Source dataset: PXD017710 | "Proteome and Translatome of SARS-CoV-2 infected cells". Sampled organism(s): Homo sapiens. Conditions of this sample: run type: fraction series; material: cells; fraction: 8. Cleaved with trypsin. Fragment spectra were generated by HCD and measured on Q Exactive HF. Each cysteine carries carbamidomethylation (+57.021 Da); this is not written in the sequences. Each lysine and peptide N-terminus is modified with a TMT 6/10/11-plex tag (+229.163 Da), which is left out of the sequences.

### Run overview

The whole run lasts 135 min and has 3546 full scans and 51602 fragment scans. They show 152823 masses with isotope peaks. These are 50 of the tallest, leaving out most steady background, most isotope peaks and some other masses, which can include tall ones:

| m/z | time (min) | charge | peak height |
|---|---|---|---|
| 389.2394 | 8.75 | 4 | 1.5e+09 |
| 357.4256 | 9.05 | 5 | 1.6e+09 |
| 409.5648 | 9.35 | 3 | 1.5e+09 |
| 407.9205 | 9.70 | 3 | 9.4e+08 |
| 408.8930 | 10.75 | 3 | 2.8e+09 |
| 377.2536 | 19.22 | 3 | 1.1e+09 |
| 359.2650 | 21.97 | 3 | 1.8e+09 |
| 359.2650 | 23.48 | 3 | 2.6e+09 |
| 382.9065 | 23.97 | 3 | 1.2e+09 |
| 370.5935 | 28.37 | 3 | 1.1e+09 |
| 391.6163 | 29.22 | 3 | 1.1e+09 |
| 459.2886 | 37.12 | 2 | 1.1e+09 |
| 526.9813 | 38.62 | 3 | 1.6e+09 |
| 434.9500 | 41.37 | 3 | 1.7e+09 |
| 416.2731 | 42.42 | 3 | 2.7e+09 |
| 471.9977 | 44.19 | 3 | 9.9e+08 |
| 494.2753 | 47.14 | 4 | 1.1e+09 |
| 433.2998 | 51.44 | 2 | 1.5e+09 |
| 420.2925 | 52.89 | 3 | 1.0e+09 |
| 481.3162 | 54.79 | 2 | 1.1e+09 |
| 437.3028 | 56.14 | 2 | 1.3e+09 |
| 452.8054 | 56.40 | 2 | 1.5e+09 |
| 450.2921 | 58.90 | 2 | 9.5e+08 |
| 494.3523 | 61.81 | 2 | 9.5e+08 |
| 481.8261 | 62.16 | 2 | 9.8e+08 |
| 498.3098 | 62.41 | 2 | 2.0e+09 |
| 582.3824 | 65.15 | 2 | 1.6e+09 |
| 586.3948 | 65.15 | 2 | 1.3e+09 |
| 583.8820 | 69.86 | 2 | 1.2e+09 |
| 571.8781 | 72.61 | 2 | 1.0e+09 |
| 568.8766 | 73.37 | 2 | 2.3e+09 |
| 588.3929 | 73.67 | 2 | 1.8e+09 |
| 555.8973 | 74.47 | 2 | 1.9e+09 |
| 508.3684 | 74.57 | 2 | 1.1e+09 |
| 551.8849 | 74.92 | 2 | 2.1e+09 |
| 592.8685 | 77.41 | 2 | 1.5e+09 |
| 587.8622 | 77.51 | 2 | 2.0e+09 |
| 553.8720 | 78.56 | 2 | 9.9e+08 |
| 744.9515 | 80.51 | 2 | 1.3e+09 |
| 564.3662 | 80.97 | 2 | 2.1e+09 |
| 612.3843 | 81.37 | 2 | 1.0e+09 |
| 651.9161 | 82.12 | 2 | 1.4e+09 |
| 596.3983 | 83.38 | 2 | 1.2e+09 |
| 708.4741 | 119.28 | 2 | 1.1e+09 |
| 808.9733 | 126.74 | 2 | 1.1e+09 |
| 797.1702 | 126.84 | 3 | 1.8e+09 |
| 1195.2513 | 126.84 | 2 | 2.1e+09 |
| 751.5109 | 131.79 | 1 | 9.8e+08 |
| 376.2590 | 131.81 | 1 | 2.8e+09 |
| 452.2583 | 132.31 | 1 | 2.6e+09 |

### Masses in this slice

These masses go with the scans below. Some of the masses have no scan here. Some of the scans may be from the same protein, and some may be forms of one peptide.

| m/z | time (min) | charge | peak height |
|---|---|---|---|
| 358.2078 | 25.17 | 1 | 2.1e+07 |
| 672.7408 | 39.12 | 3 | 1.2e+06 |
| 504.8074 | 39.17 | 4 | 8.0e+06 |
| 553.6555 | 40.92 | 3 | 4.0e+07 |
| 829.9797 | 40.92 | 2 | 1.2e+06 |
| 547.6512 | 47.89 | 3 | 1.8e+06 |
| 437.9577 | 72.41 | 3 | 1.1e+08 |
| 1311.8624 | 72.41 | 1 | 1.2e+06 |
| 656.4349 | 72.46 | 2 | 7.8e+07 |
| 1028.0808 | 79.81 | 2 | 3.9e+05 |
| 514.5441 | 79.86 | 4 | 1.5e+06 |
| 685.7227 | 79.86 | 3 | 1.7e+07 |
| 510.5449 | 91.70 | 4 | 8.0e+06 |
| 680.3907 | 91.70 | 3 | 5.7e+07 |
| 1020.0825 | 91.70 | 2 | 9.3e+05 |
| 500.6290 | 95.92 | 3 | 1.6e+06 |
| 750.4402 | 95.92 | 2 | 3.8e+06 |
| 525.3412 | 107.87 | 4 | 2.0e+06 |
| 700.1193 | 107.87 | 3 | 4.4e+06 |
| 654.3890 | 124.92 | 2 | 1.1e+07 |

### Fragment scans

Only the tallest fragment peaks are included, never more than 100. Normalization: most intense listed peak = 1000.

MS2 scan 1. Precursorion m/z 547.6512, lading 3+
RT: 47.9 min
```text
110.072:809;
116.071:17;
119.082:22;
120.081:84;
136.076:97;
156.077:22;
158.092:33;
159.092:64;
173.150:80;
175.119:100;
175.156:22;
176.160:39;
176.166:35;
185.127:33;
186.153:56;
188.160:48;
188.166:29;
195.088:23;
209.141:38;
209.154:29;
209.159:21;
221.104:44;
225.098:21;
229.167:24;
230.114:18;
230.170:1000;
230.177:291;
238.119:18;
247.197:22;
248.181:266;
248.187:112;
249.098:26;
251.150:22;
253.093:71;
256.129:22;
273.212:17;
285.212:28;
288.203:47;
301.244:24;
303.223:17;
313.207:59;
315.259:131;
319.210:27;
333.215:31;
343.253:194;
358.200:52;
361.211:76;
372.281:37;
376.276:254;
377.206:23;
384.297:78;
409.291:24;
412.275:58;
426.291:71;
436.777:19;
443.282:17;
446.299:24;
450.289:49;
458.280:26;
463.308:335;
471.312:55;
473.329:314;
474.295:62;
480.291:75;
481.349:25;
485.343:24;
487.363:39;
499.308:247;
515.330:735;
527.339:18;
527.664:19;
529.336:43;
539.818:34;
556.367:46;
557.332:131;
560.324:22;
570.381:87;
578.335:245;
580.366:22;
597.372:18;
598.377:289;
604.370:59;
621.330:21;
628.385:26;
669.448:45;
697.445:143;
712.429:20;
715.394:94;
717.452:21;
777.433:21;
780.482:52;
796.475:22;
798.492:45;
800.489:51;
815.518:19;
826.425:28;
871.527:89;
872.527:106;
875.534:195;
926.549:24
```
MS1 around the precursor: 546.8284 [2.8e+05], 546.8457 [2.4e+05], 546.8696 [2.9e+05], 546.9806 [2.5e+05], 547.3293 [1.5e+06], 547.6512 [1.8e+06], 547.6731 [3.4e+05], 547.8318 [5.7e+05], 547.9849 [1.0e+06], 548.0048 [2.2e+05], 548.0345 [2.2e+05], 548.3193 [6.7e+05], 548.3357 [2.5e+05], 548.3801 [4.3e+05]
Best hit: LS[-18.0106]SVVTQHDSK (likely); alternatively LSS[-18.0106]VVTQHDSK (unlikely)
Localization is not certain.
Source protein: Tyrosine--tRNA ligase, cytoplasmic (YARS1, P54577)
Fragment matches under the best match: 110.072 imm H; 230.170 intact tag; 238.119 internal S[-18.0106]SV-18; 256.129 internal S[-18.0106]SV; 315.259 a1; 343.253 b1; 358.200 y4^2; 376.276 y1; 412.275 b2; 463.308 y2; 471.312 a3; 499.308 b3; 560.324 y3-18; 570.381 a4; 578.335 y3; 580.366 b4-18; 598.377 b4; 669.448 a5; 697.445 b5; 715.394 y4; 780.482 b6-18; 798.492 b6; 826.425 y5-17; 926.549 b7

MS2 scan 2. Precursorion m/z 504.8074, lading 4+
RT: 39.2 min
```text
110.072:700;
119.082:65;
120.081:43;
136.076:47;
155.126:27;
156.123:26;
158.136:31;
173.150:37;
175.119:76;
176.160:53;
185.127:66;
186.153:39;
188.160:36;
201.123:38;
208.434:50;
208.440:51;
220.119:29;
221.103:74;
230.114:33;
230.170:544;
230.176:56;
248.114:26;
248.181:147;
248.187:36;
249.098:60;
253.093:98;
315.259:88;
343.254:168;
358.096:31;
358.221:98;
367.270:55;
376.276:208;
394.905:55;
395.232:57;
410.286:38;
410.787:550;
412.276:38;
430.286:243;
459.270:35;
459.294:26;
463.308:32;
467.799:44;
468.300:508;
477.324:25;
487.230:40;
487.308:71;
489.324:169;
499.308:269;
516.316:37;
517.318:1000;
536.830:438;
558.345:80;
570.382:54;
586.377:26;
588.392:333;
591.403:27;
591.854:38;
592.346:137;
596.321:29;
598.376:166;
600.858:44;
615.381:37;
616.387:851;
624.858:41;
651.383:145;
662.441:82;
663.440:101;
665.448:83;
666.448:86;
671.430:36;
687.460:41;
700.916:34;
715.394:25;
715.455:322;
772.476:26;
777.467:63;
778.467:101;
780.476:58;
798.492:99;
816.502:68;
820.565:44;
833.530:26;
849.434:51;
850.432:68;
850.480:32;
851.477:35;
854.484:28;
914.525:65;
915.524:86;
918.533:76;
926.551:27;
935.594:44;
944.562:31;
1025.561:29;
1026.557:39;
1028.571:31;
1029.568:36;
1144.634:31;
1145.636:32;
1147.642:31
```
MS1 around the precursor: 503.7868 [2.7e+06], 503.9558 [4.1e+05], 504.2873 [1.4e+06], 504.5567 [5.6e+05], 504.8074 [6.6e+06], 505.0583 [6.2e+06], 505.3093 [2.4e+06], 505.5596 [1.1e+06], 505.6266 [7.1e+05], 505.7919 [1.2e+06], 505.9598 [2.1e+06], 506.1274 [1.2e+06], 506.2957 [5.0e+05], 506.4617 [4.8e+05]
Best hit: LSSVVTQHDSKK (confident)
Source protein: Tyrosine--tRNA ligase, cytoplasmic (YARS1, P54577)
Fragment matches: 110.072 imm H; 201.123 internal VT; 230.114 internal TQ; 230.170 intact tag; 253.093 internal HD; 315.259 a1; 343.254 b1; 358.221 y5^3; 367.270 y2^2; 376.276 y1; 410.787 y3^2; 412.276 b2-18; 430.286 b2; 459.294 y4-18^2; 468.300 y4^2; 489.324 a3; 499.308 b3-18; 517.318 b3; 536.830 y5^2; 588.392 a4; 591.854 y6-18^2; 592.346 y6-17^2; 598.376 b4-18; 600.858 y6^2; 616.387 b4; 651.383 y7^2; 687.460 a5; 700.916 y8^2; 715.455 b5; 798.492 b6-18; 816.502 b6; 820.565 y3; 926.551 b7-18; 935.594 y4; 944.562 b7

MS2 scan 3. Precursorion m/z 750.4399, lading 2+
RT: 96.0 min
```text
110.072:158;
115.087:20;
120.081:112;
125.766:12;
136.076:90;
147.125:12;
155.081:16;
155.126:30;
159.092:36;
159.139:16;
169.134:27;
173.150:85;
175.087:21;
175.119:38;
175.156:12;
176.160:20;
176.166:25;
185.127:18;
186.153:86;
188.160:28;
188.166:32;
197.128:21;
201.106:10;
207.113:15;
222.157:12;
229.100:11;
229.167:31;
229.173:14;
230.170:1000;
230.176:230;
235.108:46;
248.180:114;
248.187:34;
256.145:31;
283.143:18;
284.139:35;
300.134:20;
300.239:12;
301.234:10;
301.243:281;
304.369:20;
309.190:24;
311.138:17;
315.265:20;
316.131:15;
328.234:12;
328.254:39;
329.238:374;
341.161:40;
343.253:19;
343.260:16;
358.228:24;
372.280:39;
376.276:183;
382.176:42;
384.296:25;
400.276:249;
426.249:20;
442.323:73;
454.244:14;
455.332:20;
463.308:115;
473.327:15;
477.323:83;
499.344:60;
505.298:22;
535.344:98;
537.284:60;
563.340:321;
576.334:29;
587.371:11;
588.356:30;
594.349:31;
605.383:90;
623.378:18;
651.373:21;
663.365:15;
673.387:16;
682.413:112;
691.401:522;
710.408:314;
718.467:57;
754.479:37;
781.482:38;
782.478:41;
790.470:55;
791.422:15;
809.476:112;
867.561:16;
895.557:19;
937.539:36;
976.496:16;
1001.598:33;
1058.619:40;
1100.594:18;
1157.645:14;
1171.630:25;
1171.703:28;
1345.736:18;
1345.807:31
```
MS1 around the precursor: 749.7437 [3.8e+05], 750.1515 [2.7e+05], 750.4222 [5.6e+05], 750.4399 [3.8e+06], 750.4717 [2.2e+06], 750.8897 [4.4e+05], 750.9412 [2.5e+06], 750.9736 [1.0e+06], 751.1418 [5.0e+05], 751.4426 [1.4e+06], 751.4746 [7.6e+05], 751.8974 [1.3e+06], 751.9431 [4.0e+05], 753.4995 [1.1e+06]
Best hit: VAYFVPMSK (confident)
Source protein: Tyrosine--tRNA ligase, cytoplasmic (YARS1, P54577)
Fragment matches: 120.081 imm F; 136.076 imm Y; 169.134 internal VP-28; 197.128 internal VP; 201.106 internal PM-28; 207.113 internal AY-28; 229.100 internal PM; 230.170 intact tag; 235.108 internal AY; 283.143 internal YF-28; 301.243 a1; 311.138 internal YF; 316.131 internal PMS; 329.238 b1; 372.280 a2; 376.276 y1; 382.176 internal AYF; 400.276 b2; 463.308 y2; 535.344 a3; 563.340 b3; 576.334 y3-18; 594.349 y3; 673.387 y4-18; 682.413 a4; 691.401 y4; 710.408 b4; 781.482 a5; 790.470 y5; 809.476 b5; 937.539 y6; 1100.594 y7; 1171.630 y8

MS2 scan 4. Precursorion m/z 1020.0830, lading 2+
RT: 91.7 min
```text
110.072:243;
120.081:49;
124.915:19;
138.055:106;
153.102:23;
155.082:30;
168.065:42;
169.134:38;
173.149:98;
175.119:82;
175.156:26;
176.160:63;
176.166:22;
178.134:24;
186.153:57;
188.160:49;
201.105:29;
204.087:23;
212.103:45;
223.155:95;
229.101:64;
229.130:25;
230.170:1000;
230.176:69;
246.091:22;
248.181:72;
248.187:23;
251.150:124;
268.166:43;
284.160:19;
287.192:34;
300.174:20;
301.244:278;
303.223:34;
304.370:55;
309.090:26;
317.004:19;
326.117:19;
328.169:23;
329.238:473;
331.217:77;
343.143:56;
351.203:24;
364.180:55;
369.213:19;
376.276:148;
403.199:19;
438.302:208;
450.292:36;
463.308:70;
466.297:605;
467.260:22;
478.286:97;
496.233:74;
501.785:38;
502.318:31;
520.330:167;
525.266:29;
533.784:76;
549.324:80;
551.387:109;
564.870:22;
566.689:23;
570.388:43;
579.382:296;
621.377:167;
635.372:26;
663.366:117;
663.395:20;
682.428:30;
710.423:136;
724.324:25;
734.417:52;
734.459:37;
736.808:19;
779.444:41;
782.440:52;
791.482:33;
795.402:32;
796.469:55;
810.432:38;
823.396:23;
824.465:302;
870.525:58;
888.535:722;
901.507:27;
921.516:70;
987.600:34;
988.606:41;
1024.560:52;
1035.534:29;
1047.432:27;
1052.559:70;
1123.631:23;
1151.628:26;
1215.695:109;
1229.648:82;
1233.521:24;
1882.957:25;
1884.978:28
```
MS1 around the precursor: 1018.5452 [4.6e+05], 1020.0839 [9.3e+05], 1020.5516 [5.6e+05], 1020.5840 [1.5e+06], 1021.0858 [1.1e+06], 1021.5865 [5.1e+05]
Best hit: VHLMNPMVPGLTGSK (confident)
Source protein: Tyrosine--tRNA ligase, cytoplasmic (YARS1, P54577)
Fragment matches: 110.072 imm H; 155.082 internal PG; 201.105 internal PM-28; 212.103 internal NP; 223.155 internal HL-28; 229.101 internal PM; 230.170 intact tag; 246.091 internal MN; 251.150 internal HL; 268.166 internal PGL; 301.244 a1; 328.169 internal PMV; 329.238 b1; 343.143 internal MNP; 369.213 internal PGLT; 376.276 y1; 438.302 a2; 463.308 y2; 466.297 b2; 496.233 internal HLMN; 502.318 y3-18; 520.330 y3; 551.387 a3; 579.382 b3; 621.377 y4; 682.428 a4; 710.423 b4; 734.459 y5; 791.482 y6; 796.469 a5; 824.465 b5; 870.525 y7-18; 888.535 y7; 921.516 b6; 987.600 y8; 988.606 y8+i; 1024.560 a7; 1035.534 b7-17; 1052.559 b7; 1123.631 a8; 1151.628 b8; 1215.695 y10

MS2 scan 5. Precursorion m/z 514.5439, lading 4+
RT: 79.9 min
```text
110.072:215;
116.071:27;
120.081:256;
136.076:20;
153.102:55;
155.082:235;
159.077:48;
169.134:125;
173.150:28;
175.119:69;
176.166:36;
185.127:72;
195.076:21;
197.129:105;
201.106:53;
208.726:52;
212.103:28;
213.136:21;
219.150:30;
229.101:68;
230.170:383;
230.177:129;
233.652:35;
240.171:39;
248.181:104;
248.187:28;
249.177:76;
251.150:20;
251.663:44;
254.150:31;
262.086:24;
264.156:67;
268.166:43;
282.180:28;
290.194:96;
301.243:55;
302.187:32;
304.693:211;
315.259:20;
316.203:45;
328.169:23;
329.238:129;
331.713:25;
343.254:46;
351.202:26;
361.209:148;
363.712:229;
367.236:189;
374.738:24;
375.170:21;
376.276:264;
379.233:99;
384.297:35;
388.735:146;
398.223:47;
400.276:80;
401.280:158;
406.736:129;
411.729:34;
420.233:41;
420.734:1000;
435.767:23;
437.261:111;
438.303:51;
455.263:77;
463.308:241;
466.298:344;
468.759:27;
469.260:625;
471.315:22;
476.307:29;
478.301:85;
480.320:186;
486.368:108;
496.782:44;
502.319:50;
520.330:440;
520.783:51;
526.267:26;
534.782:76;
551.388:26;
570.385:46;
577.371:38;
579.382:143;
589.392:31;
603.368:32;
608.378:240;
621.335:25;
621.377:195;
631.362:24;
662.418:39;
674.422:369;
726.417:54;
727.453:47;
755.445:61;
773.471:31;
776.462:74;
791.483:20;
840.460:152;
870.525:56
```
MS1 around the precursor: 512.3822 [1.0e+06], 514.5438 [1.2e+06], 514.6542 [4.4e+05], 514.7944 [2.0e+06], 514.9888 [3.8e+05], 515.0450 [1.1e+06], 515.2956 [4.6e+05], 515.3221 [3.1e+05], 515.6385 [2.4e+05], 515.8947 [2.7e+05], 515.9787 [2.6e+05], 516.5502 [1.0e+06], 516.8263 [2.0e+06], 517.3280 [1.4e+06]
Against scan 4, the neutral mass is about 16.00 Da heavier. Shared peaks include scan 4's b1, b2, b3, y1, y2, y3, y4 and y6. Shifted by that mass: that scan's b4 to 726.417, b5 to 840.460.
Best hit: VHLM[+15.9949]NPMVPGLTGSK (confident)
Source protein: Tyrosine--tRNA ligase, cytoplasmic (YARS1, P54577)
Fragment matches: 110.072 imm H; 155.082 internal PG; 159.077 internal TG; 169.134 internal VP-28; 197.129 internal VP; 201.106 internal PM-28; 212.103 internal NP; 229.101 internal PM; 230.170 intact tag; 233.652 b2^2; 251.150 internal HL; 251.663 y3-18^2; 254.150 internal VPG; 262.086 internal M[+15.9949]N; 268.166 internal PGL; 290.194 b3^2; 301.243 a1; 302.187 y4-18^2; 328.169 internal PMV; 329.238 b1; 363.712 b4^2; 367.236 internal VPGL; 375.170 internal LM[+15.9949]N; 376.276 y1; 398.223 y13^4; 411.729 b5-18^2; 420.734 b5^2; 435.767 y7-18^2; 438.303 a2; 463.308 y2; 466.298 b2; 469.260 b6^2; 502.319 y3-18; 520.330 y3; 526.267 b7-17^2; 534.782 b7^2; 551.388 a3; 579.382 b3; 603.368 y4-18; 621.377 y4; 662.418 b4-64; 726.417 b4; 773.471 y6-18; 776.462 b5-64; 791.483 y6; 840.460 b5; 870.525 y7-18

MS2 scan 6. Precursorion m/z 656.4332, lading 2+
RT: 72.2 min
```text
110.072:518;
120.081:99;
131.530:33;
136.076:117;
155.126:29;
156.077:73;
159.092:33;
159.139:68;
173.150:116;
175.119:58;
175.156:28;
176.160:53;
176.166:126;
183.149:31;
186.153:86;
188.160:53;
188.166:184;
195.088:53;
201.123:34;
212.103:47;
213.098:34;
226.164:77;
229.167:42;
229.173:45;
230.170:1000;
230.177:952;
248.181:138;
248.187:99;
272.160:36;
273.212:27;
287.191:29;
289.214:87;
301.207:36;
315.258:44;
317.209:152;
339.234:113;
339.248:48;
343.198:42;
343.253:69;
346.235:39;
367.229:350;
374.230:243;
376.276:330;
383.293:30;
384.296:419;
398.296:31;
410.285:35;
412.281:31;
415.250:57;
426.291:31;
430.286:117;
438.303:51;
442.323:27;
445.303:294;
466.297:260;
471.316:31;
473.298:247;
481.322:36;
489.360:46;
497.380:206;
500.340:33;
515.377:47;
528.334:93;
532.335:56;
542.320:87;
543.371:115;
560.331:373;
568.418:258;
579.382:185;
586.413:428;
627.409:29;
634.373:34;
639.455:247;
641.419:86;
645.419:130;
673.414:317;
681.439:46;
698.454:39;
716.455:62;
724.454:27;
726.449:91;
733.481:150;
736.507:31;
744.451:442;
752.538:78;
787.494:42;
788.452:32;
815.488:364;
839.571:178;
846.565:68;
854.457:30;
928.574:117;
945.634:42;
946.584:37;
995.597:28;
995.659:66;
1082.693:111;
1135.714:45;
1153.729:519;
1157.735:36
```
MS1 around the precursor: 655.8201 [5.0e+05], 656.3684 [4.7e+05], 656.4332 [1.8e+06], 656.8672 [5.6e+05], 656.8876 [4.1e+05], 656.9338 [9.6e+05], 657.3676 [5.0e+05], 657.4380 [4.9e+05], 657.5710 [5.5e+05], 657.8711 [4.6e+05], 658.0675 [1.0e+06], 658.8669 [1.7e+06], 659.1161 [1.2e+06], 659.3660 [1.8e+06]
Best hit: HVLFPLK (confident)
Source protein: Tyrosine--tRNA ligase, cytoplasmic (YARS1, P54577)
Fragment matches: 110.072 imm H; 120.081 imm F; 230.170 intact tag; 339.234 a1; 367.229 b1; 376.276 y1; 438.303 a2; 466.297 b2; 489.360 y2; 579.382 b3; 586.413 y3; 698.454 a4; 716.455 y4-17; 726.449 b4; 733.481 y4; 846.565 y5; 945.634 y6

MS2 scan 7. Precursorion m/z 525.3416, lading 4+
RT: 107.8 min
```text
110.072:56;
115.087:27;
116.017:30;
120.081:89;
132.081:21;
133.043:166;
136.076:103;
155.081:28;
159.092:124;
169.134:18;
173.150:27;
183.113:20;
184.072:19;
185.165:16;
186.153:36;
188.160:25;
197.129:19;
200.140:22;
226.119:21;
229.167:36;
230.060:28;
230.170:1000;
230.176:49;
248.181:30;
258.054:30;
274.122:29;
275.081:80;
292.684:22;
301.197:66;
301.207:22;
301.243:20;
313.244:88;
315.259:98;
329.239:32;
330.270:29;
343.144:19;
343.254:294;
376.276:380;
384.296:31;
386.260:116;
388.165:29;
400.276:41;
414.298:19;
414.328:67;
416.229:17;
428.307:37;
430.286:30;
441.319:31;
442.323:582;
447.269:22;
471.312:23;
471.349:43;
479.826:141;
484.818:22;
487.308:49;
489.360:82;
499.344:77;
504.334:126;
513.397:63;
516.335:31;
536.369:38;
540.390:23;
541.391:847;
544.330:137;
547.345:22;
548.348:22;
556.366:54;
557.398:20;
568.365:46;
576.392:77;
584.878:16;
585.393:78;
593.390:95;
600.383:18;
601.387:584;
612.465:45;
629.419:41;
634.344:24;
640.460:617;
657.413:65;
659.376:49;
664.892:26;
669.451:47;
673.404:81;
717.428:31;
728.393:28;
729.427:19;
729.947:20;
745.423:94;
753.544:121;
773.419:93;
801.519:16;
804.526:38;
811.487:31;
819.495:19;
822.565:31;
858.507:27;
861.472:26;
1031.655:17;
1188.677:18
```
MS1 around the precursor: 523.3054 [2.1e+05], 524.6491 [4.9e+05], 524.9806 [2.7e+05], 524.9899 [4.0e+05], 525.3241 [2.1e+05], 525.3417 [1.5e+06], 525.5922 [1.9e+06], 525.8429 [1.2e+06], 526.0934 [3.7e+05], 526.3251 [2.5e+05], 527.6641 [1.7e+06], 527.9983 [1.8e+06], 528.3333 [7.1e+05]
Best hit: LVVVLCNLKPQK (confident)
Source protein: Tyrosine--tRNA ligase, cytoplasmic (YARS1, P54577)
Fragment matches: 133.043 imm C(cam); 226.119 internal PQ; 230.170 intact tag; 274.122 internal LC; 275.081 internal CN; 292.684 y3-17^2; 301.197 y3^2; 315.259 a1; 343.254 b1; 376.276 y1; 388.165 internal LCN; 414.328 a2; 442.323 b2; 471.312 y4-17^2; 471.349 internal LK; 479.826 y4^2; 487.308 y2-17; 504.334 y2; 513.397 a3; 536.369 y5^2; 541.391 b3; 584.878 y6-17^2; 585.393 internal NLK; 593.390 y6^2; 601.387 y3; 612.465 a4; 640.460 b4; 664.892 y7-17^2; 673.404 y7^2; 729.947 y8^2; 745.423 internal CNLK; 753.544 b5

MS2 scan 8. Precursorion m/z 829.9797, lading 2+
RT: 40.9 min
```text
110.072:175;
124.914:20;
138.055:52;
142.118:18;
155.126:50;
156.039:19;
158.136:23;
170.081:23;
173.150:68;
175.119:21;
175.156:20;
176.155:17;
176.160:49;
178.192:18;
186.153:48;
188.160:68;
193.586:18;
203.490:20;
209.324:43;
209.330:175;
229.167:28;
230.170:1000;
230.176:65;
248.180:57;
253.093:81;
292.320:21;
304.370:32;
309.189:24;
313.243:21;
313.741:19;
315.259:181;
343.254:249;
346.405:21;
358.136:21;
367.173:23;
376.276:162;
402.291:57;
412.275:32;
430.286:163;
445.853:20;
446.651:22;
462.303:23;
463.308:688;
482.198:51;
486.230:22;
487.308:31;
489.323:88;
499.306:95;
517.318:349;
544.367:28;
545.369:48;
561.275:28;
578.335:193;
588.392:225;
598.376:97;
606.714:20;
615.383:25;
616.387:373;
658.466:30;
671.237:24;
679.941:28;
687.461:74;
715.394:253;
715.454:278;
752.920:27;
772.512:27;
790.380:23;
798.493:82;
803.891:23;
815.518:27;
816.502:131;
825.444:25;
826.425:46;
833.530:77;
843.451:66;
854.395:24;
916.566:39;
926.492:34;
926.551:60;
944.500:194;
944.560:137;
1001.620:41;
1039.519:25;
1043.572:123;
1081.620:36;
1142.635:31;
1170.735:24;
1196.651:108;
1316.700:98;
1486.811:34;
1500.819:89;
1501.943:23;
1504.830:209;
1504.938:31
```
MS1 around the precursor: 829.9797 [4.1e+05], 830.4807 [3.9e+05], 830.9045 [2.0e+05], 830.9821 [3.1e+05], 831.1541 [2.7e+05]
Relative to scan 2, this peptide measures about 357.26 Da lighter. The peaks in common include that scan's b1, b2, b3, b4, b5, b6, b7 and y1. Shifted by that mass: scan 2's y3 to 463.308 (y2 here), y4 to 578.335 (y3 here).
Best hit: LSSVVTQHDSK (confident)
Source protein: Tyrosine--tRNA ligase, cytoplasmic (YARS1, P54577)
Fragment matches: 110.072 imm H; 230.170 intact tag; 253.093 internal HD; 315.259 a1; 343.254 b1; 367.173 internal TQH; 376.276 y1; 402.291 a2; 412.275 b2-18; 430.286 b2; 463.308 y2; 482.198 internal TQHD; 489.323 a3; 499.306 b3-18; 517.318 b3; 578.335 y3; 588.392 a4; 598.376 b4-18; 616.387 b4; 687.461 a5; 715.394 y4; 715.454 b5; 798.493 b6-18; 816.502 b6; 825.444 y5-18; 826.425 y5-17; 843.451 y5; 916.566 a7; 926.492 y6-18; 926.551 b7-18; 944.500 y6; 944.560 b7; 1043.572 y7; 1081.620 b8; 1142.635 y8; 1196.651 b9; 1316.700 y10

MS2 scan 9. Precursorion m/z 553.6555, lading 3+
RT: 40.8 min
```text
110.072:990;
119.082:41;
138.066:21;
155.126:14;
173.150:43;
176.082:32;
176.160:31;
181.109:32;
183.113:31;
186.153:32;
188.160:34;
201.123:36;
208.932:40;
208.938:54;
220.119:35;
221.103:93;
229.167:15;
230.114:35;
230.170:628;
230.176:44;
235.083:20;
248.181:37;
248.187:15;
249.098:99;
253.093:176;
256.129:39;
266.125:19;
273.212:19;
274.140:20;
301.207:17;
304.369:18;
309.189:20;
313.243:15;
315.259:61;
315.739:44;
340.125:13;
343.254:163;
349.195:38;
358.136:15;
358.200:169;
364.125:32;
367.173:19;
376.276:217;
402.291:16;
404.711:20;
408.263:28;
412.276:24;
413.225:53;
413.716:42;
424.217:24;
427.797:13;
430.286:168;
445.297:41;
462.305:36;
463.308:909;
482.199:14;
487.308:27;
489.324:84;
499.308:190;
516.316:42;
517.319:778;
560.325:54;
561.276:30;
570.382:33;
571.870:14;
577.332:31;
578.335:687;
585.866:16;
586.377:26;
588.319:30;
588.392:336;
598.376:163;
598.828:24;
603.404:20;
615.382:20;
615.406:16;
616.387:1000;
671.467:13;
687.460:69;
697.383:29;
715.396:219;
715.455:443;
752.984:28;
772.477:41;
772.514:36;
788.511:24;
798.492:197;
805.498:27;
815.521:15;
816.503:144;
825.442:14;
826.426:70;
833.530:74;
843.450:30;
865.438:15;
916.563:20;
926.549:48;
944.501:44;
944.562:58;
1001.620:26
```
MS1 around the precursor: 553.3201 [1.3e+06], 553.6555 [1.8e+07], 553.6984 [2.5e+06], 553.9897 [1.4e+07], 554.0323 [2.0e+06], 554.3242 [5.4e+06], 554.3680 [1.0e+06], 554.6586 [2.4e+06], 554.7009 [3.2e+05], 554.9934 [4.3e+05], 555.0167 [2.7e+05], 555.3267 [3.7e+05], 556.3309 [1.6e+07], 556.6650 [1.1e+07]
Same neutral mass as scan 8, in a different charge state and at about the same time. The peaks in common include scan 8's b6, b7, y1, y2, y3, y4, y5 and y6.
Best hit: LSSVVTQHDSK (confident)
Source protein: Tyrosine--tRNA ligase, cytoplasmic (YARS1, P54577)
Fragment matches: 110.072 imm H; 183.113 internal VT-18; 201.123 internal VT; 230.114 internal TQ; 230.170 intact tag; 253.093 internal HD; 256.129 internal SSV-18; 266.125 internal QH; 274.140 internal SSV; 315.259 a1; 340.125 internal HDS; 343.254 b1; 349.195 y4-18^2; 358.200 y4^2; 367.173 internal TQH; 376.276 y1; 402.291 a2; 412.276 b2-18; 413.225 y5-18^2; 413.716 y5-17^2; 430.286 b2; 445.297 y2-18; 463.308 y2; 482.199 internal TQHD; 489.324 a3; 499.308 b3-18; 517.319 b3; 560.325 y3-18; 578.335 y3; 588.392 a4; 598.376 b4-18; 598.828 b9^2; 616.387 b4; 687.460 a5; 697.383 y4-18; 715.396 y4; 715.455 b5; 788.511 a6; 798.492 b6-18; 816.503 b6; 825.442 y5-18; 826.426 y5-17; 843.450 y5; 916.563 a7; 926.549 b7-18; 944.501 y6; 944.562 b7

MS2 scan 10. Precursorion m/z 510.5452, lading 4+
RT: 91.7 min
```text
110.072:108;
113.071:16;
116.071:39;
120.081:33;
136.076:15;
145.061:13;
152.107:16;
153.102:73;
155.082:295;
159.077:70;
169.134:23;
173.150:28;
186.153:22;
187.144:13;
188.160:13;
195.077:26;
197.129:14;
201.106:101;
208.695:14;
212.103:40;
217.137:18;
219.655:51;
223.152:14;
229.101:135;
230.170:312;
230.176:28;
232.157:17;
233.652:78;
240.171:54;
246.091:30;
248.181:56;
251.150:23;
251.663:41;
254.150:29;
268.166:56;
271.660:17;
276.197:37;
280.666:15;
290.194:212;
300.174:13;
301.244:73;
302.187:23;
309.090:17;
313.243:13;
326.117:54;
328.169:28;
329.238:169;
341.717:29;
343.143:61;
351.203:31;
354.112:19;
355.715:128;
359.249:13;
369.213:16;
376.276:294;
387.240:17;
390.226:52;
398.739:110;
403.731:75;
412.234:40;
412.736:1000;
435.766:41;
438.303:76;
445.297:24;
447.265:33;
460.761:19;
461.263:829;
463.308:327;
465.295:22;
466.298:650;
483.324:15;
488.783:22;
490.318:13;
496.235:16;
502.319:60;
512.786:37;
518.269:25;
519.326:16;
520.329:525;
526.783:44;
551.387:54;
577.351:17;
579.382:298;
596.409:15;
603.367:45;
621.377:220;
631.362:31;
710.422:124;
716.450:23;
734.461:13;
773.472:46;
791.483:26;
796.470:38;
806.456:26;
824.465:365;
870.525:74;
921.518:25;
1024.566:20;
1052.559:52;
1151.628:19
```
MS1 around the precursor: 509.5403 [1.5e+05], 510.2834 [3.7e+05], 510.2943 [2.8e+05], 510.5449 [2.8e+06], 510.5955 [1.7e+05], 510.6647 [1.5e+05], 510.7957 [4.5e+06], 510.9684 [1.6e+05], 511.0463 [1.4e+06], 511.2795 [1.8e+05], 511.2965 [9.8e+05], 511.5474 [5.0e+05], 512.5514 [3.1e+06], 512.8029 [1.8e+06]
Same neutral mass as scan 4, at another charge and at about the same time. Recurring here: scan 4's b7, b8, y1, y2, y3, y4, y5 and y6.
Best hit: VHLMNPMVPGLTGSK (confident)
Source protein: Tyrosine--tRNA ligase, cytoplasmic (YARS1, P54577)
Fragment matches: 110.072 imm H; 145.061 internal GS; 155.082 internal PG; 159.077 internal TG; 169.134 internal VP-28; 197.129 internal VP; 201.106 internal PM-28; 212.103 internal NP; 223.152 y2-18^2; 229.101 internal PM; 230.170 intact tag; 232.157 y2^2; 233.652 b2^2; 246.091 internal MN; 251.150 internal HL; 251.663 y3-18^2; 254.150 internal VPG; 268.166 internal PGL; 290.194 b3^2; 301.244 a1; 302.187 y4-18^2; 328.169 internal PMV; 329.238 b1; 343.143 internal MNP; 355.715 b4^2; 359.249 y1-17; 369.213 internal PGLT; 376.276 y1; 387.240 y6-18^2; 403.731 b5-18^2; 412.736 b5^2; 435.766 y7-18^2; 438.303 a2; 445.297 y2-18; 461.263 b6^2; 463.308 y2; 466.298 b2; 496.235 internal HLMN; 502.319 y3-18; 518.269 b7-17^2; 520.329 y3; 526.783 b7^2; 551.387 a3; 579.382 b3; 603.367 y4-18; 621.377 y4; 710.422 b4; 716.450 y5-18; 734.461 y5; 773.472 y6-18; 791.483 y6; 796.470 a5; 806.456 b5-18; 824.465 b5; 870.525 y7-18; 921.518 b6; 1024.566 a7; 1052.559 b7; 1151.628 b8

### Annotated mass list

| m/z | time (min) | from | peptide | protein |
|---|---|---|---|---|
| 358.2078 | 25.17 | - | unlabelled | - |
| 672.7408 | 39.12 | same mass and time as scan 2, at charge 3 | LSSVVTQHDSKK | YARS1 |
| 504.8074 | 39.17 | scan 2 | LSSVVTQHDSKK | YARS1 |
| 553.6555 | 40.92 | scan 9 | LSSVVTQHDSK | YARS1 |
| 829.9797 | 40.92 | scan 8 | LSSVVTQHDSK | YARS1 |
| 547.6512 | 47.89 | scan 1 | LS[-18.0106]SVVTQHDSK (site uncertain) | YARS1 |
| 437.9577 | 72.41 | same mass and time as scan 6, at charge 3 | HVLFPLK | YARS1 |
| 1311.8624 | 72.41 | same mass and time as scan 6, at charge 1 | HVLFPLK | YARS1 |
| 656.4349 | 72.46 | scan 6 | HVLFPLK | YARS1 |
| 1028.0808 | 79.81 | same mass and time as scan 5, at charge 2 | VHLM[+15.9949]NPMVPGLTGSK | YARS1 |
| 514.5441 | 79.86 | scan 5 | VHLM[+15.9949]NPMVPGLTGSK | YARS1 |
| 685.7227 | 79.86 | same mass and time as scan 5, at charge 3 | VHLM[+15.9949]NPMVPGLTGSK | YARS1 |
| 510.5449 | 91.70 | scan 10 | VHLMNPMVPGLTGSK | YARS1 |
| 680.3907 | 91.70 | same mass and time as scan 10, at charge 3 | VHLMNPMVPGLTGSK | YARS1 |
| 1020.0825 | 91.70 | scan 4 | VHLMNPMVPGLTGSK | YARS1 |
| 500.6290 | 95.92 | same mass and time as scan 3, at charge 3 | VAYFVPMSK | YARS1 |
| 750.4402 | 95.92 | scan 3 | VAYFVPMSK | YARS1 |
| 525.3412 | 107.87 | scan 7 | LVVVLCNLKPQK | YARS1 |
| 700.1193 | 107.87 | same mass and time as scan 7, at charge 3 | LVVVLCNLKPQK | YARS1 |
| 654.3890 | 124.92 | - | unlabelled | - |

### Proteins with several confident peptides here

- Scans 1, 2, 3, 4, 5, 6, 7, 8, 9 and 10: 6 peptides of Tyrosine--tRNA ligase, cytoplasmic (YARS1, P54577). These scans cover residues 50-58, 136-147, 208-222, 266-272 and 419-430 of its 528 residues.